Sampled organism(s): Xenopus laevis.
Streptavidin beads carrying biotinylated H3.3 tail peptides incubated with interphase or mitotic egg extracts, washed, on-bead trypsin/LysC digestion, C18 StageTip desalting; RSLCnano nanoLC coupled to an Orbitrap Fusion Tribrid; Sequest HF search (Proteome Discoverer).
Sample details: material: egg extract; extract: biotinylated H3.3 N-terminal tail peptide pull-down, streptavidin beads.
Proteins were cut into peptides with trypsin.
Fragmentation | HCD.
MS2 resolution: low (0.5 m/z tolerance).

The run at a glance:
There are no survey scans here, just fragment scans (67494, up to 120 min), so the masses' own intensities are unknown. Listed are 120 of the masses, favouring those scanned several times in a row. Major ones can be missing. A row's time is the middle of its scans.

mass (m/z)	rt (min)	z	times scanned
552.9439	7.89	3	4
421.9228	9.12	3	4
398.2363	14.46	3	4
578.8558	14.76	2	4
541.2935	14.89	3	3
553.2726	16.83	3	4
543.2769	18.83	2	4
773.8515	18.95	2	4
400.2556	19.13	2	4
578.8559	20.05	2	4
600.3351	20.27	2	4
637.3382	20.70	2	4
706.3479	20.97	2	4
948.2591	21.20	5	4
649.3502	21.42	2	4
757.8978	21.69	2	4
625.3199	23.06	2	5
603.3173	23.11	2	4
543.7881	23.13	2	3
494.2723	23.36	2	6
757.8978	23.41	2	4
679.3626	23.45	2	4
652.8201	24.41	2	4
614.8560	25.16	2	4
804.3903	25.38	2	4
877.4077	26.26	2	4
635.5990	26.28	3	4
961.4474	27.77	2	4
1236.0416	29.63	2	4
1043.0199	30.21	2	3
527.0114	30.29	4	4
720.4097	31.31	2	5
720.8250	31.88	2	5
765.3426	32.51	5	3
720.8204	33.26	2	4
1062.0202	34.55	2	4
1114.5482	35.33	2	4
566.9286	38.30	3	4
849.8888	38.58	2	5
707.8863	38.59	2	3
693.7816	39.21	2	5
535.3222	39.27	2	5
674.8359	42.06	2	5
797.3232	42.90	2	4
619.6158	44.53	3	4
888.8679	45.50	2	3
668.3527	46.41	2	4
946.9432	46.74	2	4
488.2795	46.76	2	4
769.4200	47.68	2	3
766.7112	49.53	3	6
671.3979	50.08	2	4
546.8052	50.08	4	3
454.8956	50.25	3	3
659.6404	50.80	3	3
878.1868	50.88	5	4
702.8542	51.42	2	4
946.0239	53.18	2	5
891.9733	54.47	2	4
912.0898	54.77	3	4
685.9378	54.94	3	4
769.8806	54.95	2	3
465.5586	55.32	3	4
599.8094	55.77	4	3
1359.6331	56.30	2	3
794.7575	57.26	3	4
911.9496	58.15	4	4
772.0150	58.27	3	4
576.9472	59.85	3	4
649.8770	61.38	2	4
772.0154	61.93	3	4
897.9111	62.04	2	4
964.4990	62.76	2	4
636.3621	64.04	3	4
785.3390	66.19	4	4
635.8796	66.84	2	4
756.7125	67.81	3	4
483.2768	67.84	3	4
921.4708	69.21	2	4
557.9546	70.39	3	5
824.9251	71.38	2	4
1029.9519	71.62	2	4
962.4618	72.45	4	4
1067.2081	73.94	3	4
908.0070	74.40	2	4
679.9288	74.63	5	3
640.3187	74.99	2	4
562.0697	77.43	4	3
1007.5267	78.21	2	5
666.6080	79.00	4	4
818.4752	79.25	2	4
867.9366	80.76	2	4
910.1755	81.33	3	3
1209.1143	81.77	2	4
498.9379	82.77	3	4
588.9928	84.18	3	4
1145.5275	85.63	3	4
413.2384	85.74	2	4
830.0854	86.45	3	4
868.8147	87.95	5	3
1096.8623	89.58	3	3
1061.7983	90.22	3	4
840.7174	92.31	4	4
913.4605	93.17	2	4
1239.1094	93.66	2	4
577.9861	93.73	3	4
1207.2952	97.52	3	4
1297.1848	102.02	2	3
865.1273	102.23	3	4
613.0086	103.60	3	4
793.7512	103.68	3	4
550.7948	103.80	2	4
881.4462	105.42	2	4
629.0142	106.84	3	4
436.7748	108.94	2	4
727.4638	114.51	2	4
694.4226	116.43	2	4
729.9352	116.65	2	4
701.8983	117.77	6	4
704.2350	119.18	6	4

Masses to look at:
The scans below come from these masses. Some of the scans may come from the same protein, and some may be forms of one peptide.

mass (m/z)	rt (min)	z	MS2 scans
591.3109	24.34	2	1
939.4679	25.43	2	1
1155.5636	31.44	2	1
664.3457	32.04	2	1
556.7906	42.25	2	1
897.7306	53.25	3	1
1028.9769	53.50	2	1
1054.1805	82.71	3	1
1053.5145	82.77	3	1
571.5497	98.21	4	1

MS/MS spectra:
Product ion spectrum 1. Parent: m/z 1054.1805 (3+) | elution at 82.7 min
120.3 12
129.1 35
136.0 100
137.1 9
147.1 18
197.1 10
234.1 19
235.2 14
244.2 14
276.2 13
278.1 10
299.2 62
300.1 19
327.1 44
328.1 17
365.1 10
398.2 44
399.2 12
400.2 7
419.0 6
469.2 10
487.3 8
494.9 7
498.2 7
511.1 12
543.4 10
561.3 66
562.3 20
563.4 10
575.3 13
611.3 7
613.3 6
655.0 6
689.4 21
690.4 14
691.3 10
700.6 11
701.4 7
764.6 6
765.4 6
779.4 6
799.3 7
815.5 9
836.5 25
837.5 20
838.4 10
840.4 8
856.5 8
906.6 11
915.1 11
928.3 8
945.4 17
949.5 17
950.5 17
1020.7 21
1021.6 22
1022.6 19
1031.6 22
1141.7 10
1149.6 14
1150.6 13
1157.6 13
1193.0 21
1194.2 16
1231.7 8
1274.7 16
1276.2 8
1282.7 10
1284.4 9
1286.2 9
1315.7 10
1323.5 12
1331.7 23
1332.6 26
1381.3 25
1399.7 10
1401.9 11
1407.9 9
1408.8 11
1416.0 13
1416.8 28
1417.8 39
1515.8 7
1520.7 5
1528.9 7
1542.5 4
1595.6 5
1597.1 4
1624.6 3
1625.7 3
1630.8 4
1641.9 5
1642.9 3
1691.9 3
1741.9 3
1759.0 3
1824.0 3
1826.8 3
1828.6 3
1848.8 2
Peptide matches:
- YYAVNYALRDGIDDESYEAIFKPVMSK with an M+3 precursor, 0.95
- YYAVN(deam)YALRDGIDDESYEAIFKPVMSK with an M+2 precursor, 0.05
A deamidated peptide is hard to tell from a heavier isotope of the unmodified one.
Explained peaks, taking the likeliest candidate: y1 147.1; y2 234.1; y3 365.1; y5 561.3; y6 689.4; y7 836.5; y7^2 419.0; y8 949.5; y9 1020.7; y10 1149.6; y10^2 575.3; y13 1528.9; y21^2 1193.0; y25^2 1416.0; b2 327.1; b3 398.2; b5 611.3; b14^2 815.5; y1-H2O 129.1; y14-H2O 1625.7; a2 299.2; a4 469.2; b12^2 or y12^2 700.6; b12 or y12 1399.7; imm Y 136.0; b3 isotope 399.2; y5 isotope 562.3; y10 isotope 1150.6

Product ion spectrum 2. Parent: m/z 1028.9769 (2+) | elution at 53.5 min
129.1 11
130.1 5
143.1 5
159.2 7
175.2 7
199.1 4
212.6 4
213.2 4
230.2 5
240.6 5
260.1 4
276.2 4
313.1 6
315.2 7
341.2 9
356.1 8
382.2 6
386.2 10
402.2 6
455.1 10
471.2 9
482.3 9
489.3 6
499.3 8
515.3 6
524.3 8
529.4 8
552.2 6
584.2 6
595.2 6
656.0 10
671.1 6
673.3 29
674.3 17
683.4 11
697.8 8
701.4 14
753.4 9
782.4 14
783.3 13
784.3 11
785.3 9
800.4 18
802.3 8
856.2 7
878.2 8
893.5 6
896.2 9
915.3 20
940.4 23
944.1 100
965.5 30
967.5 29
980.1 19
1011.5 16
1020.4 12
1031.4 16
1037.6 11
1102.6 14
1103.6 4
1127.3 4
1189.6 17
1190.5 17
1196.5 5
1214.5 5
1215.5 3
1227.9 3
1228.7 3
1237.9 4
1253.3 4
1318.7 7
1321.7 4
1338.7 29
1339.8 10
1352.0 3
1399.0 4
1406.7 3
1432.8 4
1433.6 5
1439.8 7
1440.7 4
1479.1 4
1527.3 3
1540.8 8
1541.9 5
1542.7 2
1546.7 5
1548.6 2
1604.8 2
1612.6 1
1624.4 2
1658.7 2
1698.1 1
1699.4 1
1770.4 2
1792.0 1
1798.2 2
Peptide matches:
- AVPGWNNESAGATEPGWGTR, 0.99
Explained peaks: y1 175.2; y2 276.2; y6 673.3; y7 802.3; y10 1031.4; y11 1102.6; y12 1189.6; y13 1318.7; y14 1432.8; y15 1546.7; y18^2 944.1; y3-H2O 315.2; a2 143.1; imm W 159.2; y11 isotope 1103.6

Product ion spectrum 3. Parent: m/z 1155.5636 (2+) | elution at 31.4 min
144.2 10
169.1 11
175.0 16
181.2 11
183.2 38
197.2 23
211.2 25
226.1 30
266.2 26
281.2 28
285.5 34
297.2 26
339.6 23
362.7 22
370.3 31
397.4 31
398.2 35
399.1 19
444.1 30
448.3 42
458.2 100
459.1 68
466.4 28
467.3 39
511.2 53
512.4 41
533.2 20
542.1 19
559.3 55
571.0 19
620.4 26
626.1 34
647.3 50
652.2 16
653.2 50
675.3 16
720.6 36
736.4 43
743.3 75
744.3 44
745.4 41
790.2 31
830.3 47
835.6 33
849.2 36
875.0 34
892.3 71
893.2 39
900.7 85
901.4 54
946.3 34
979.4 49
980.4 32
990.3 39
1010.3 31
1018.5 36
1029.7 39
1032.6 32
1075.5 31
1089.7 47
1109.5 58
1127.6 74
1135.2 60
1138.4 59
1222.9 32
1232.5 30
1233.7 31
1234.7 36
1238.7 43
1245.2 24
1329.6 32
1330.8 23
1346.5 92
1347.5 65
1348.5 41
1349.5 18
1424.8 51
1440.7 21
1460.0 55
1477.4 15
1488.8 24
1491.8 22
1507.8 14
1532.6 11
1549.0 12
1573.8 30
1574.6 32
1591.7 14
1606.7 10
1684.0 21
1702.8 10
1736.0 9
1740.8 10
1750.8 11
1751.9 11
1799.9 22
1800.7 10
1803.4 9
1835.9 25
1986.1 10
Peptide matches:
- LPVSNPQNINSNSNSPSTPEGR with an M+1 precursor, 0.70
- LPVSNPQNINSNSN(deam)SPSTPEGR, 0.20
A deamidated peptide is hard to tell from a heavier isotope of the unmodified one.
Explained peaks, taking the likeliest candidate: y1 175.0; y4 458.2; y5 559.3; y7 743.3; y8 830.3; y12 1232.5; y13 1346.5; y15 1573.8; b2 211.2; b4 397.4; b5 511.2; b7 736.4; b17 1750.8; y5-NH3 542.1; a2 183.2; y7 isotope 744.3; y13 isotope 1347.5; y15 isotope 1574.6; b17 isotope 1751.9

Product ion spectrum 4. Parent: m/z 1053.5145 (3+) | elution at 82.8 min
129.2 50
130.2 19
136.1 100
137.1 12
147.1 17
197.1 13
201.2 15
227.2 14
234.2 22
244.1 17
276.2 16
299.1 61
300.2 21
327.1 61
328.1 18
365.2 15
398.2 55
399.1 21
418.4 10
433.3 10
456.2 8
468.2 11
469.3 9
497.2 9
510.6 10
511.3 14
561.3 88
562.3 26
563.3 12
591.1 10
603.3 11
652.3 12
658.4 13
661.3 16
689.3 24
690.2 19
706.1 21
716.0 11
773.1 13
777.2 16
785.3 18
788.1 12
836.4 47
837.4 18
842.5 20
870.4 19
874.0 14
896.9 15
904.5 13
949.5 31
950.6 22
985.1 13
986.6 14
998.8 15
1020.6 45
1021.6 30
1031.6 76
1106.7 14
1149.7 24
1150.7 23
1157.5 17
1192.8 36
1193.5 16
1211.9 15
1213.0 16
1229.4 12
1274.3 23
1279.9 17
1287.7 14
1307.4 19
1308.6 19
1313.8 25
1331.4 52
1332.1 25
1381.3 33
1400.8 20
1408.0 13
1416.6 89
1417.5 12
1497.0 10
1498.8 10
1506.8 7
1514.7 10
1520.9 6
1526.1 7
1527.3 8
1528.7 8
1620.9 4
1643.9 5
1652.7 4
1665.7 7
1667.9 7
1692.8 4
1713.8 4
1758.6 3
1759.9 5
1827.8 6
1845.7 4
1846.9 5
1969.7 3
Peptide matches:
- YYAVNYALRDGIDDESYEAIFKPVMSK with an M+1 precursor, 0.80
- YYAVN(deam)YALRDGIDDESYEAIFKPVMSK, 0.20
A deamidated peptide is hard to tell from a heavier isotope of the unmodified one.
Explained peaks, taking the likeliest candidate: y1 147.1; y2 234.2; y3 365.2; y5 561.3; y6 689.3; y7 836.4; y8 949.5; y9 1020.6; y10 1149.7; y13 1528.7; y14 1643.9; y20^2 1157.5; y21^2 1192.8; y22^2 1274.3; y23^2 1331.4; y25^2 1416.6; b2 327.1; b3 398.2; b4 497.2; b13 1514.7; b16 1845.7; y1-H2O 129.2; b16-H2O 1827.8; a2 299.1; imm Y 136.1; b3 isotope 399.1; y5 isotope 562.3; y7 isotope 837.4; y8 isotope 950.6; y9 isotope 1021.6

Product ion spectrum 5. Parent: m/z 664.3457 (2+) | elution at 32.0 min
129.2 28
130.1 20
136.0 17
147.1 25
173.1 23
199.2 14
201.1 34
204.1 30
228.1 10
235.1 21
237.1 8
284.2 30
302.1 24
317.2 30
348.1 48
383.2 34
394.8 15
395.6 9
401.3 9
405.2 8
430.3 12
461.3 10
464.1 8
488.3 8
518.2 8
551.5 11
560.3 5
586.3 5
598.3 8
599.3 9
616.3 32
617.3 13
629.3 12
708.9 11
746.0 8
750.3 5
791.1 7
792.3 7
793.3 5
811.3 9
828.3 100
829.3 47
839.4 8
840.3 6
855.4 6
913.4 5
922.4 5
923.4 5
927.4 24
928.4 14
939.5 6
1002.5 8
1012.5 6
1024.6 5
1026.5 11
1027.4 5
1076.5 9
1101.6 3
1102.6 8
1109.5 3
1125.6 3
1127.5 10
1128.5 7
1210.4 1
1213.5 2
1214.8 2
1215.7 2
Peptide matches:
- SITVVPDQPSER, 0.99
Explained peaks: y4 488.3; y5 616.3; y7 828.3; y8 927.4; y8^2 464.1; y9 1026.5; y10 1127.5; b2 201.1; b3 302.1; b4 401.3; b10 1024.6; y5-H2O 598.3; y5-NH3 599.3; y7-NH3 811.3; y10-H2O 1109.5; b3-H2O 284.2; b4-H2O 383.2; a2 173.1; a11 1125.6; y5 isotope 617.3; y7 isotope 829.3; y8 isotope 928.4; y9 isotope 1027.4; y10 isotope 1128.5

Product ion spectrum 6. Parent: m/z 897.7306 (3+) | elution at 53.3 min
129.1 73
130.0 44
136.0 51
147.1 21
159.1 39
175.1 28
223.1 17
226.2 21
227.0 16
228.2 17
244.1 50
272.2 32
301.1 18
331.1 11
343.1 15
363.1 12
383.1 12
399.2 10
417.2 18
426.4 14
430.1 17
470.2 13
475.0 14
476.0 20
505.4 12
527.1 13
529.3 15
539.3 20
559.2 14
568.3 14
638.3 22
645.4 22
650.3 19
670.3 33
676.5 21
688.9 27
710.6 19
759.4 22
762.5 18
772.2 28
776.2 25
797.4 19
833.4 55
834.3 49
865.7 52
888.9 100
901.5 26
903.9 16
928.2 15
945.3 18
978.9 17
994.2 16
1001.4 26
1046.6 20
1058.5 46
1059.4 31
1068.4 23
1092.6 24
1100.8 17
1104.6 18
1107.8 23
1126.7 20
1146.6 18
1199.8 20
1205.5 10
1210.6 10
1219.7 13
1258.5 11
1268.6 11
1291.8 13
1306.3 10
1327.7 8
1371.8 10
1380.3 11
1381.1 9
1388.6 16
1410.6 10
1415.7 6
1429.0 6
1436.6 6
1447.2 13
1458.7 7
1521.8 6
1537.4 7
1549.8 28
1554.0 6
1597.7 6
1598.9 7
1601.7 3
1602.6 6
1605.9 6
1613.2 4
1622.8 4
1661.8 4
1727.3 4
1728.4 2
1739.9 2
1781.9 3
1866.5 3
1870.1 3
Peptide matches:
- SSSGWGEVGQNDVGSWGNGANSNTAPR, 0.90
Explained peaks: y2 272.2; y3 343.1; y6 645.4; y7 759.4; y10 1001.4; y11 1058.5; y14 1388.6; b5 505.4; b25^2 1210.6; b3-H2O 244.1; b4-H2O 301.1; a2 147.1; y1 or b2 175.1; imm W 159.1; y11 isotope 1059.4

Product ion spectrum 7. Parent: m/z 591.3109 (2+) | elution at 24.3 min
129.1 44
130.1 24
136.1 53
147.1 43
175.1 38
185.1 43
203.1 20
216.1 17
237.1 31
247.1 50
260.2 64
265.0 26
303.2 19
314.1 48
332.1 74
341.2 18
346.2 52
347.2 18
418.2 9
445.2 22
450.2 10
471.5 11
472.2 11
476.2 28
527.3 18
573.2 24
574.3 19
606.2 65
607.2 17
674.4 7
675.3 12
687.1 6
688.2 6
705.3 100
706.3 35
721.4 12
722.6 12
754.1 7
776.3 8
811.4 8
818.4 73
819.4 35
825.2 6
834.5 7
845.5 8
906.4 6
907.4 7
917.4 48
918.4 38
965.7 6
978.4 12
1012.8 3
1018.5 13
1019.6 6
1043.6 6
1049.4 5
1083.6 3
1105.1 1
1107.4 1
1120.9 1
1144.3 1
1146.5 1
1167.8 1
Peptide matches:
- YTVIVSSEQR, 0.98
Explained peaks: y1 175.1; y2 303.2; y5 606.2; y6 705.3; y7 818.4; y8 917.4; y9 1018.5; b2 265.0; y6-H2O 687.1; y6-NH3 688.2; y8-H2O^2 450.2; b2-H2O 247.1; b3-H2O 346.2; a2 237.1; y5 isotope 607.2; y6 isotope 706.3; y7 isotope 819.4; y9 isotope 1019.6

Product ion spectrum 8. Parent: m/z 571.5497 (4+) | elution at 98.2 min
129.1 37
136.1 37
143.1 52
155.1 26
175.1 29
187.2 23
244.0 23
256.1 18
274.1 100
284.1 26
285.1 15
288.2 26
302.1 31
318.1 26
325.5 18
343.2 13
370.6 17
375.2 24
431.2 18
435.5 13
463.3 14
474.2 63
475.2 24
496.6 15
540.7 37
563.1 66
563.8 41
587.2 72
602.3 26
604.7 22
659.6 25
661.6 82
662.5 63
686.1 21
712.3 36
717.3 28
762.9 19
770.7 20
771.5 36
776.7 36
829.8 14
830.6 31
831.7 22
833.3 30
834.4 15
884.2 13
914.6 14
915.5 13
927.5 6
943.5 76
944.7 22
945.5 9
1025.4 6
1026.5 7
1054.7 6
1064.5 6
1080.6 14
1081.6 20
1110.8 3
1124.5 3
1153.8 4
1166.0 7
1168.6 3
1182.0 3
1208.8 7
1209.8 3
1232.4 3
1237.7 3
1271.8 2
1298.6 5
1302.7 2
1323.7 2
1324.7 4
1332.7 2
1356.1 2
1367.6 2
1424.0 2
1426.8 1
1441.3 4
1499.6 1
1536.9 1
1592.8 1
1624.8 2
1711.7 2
Peptide matches:
- DWPGYLEVDKHLLDQVLSR, 0.98
Explained peaks: y1 175.1; y3 375.2; y4 474.2; y5 602.3; y6 717.3; y7 830.6; y8 943.5; y9 1080.6; y9^2 540.7; y10 1208.8; y11 1323.7; y12^2 712.3; y13^2 776.7; y15^2 914.6; b2 302.1; b7^2 431.2; y2-H2O 244.0; b2-H2O 284.1; a2 274.1; y14^2 or a7 833.3; imm Y 136.1; y4 isotope 475.2; y8 isotope 944.7; y10 isotope 1209.8

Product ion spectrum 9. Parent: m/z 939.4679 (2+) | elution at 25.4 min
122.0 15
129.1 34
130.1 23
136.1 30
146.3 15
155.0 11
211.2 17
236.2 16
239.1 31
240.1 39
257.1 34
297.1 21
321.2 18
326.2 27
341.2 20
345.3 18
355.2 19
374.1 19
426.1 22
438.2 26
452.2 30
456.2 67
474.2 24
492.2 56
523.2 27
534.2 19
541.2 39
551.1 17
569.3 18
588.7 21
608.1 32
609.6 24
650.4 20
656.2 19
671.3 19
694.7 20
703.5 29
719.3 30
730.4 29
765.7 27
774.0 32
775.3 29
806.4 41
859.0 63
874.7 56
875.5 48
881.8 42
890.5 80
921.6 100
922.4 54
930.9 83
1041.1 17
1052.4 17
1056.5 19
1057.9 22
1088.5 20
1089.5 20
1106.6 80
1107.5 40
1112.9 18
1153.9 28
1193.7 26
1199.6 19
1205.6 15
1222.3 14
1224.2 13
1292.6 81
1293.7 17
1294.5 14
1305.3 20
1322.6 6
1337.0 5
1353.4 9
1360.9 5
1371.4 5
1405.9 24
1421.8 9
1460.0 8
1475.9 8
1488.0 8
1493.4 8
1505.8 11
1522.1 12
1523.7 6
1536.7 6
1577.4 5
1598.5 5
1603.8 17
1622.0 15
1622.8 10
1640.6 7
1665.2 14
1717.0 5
Peptide matches:
- QQTDISVNWSGGLHHAK, 0.99
Explained peaks: y3 355.2; y4 492.2; y7 719.3; y8 806.4; y10 1106.6; y11 1205.6; y12 1292.6; y13 1405.9; y13^2 703.5; b2 257.1; b14 1523.7; y1-H2O 129.1; y4-H2O 474.2; y10-H2O 1088.5; y15-H2O 1603.8; b2-H2O 239.1; b2-NH3 240.1; b3-NH3 341.2; b4-NH3 456.2; b5-NH3 569.3; b6-NH3 656.2; b11-NH3 1199.6; b14-H2O 1505.8; y10 isotope 1107.5; y12 isotope 1293.7

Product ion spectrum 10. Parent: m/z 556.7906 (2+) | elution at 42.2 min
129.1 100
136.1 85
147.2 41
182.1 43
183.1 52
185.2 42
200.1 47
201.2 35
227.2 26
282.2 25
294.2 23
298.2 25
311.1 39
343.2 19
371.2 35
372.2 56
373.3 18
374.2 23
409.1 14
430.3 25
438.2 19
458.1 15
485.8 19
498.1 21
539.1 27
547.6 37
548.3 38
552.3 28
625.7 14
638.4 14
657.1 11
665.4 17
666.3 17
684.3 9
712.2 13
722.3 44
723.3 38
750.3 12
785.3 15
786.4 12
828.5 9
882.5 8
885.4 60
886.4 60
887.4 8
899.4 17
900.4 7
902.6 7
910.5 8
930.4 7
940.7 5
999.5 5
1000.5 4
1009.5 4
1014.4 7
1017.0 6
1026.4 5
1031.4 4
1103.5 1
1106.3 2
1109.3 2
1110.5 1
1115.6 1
Peptide matches:
- QVYGLNFGSK, 0.95
Explained peaks: y1 147.2; y4 438.2; y5 552.3; y6 665.4; y7 722.3; y8 885.4; y1-H2O 129.1; b3-NH3 374.2; b4-H2O 430.3; a2 200.1; prec-H2O^2 547.6; imm Y 136.1

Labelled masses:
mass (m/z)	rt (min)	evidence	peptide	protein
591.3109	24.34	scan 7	YTVIVSSEQR	OCEL domain-containing protein (A0A974DVH0)
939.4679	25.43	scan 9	QQTDISVNWSGGLHHAK	hdac1-a (or a close relative)
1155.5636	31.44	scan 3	LPVSNPQNINSNSNSPSTPEGR with an M+1 precursor (uncertain)	OCEL domain-containing protein (A0A974DVH0)
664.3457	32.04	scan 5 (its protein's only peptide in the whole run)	SITVVPDQPSER	UPF0415 protein C7orf25 homolog (Q08AW5) (rests on one peptide)
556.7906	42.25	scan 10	QVYGLNFGSK	enah.S
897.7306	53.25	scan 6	SSSGWGEVGQNDVGSWGNGANSNTAPR	tnrc6b.L
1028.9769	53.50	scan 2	AVPGWNNESAGATEPGWGTR	tnrc6b.L
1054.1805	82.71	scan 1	YYAVNYALRDGIDDESYEAIFKPVMSK with an M+3 precursor	hdac1-a
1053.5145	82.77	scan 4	YYAVNYALRDGIDDESYEAIFKPVMSK with an M+1 precursor (uncertain)	hdac1-a
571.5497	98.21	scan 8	DWPGYLEVDKHLLDQVLSR	OCEL domain-containing protein (A0A974DVH0)

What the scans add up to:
- Scans 1, 4 and 9: 2 peptides of Probable histone deacetylase 1-A (hdac1-a, Q91695). These scans cover residues 127-143 and 221-247 of its 480 residues. 1 of the peptides could also come from a close relative.
- Scans 2 and 6: 2 peptides of Trinucleotide repeat-containing gene 6B protein isoform X1 (tnrc6b.L, A0A8J0V3F5). These scans cover residues 798-817 and 856-882 of its 1922 residues.
- Scans 3, 7 and 8: 3 peptides of OCEL domain-containing protein (XELAEV_18010811mg, A0A974DVH0). These scans cover residues 267-285, 375-396 and 522-531 of its 630 residues.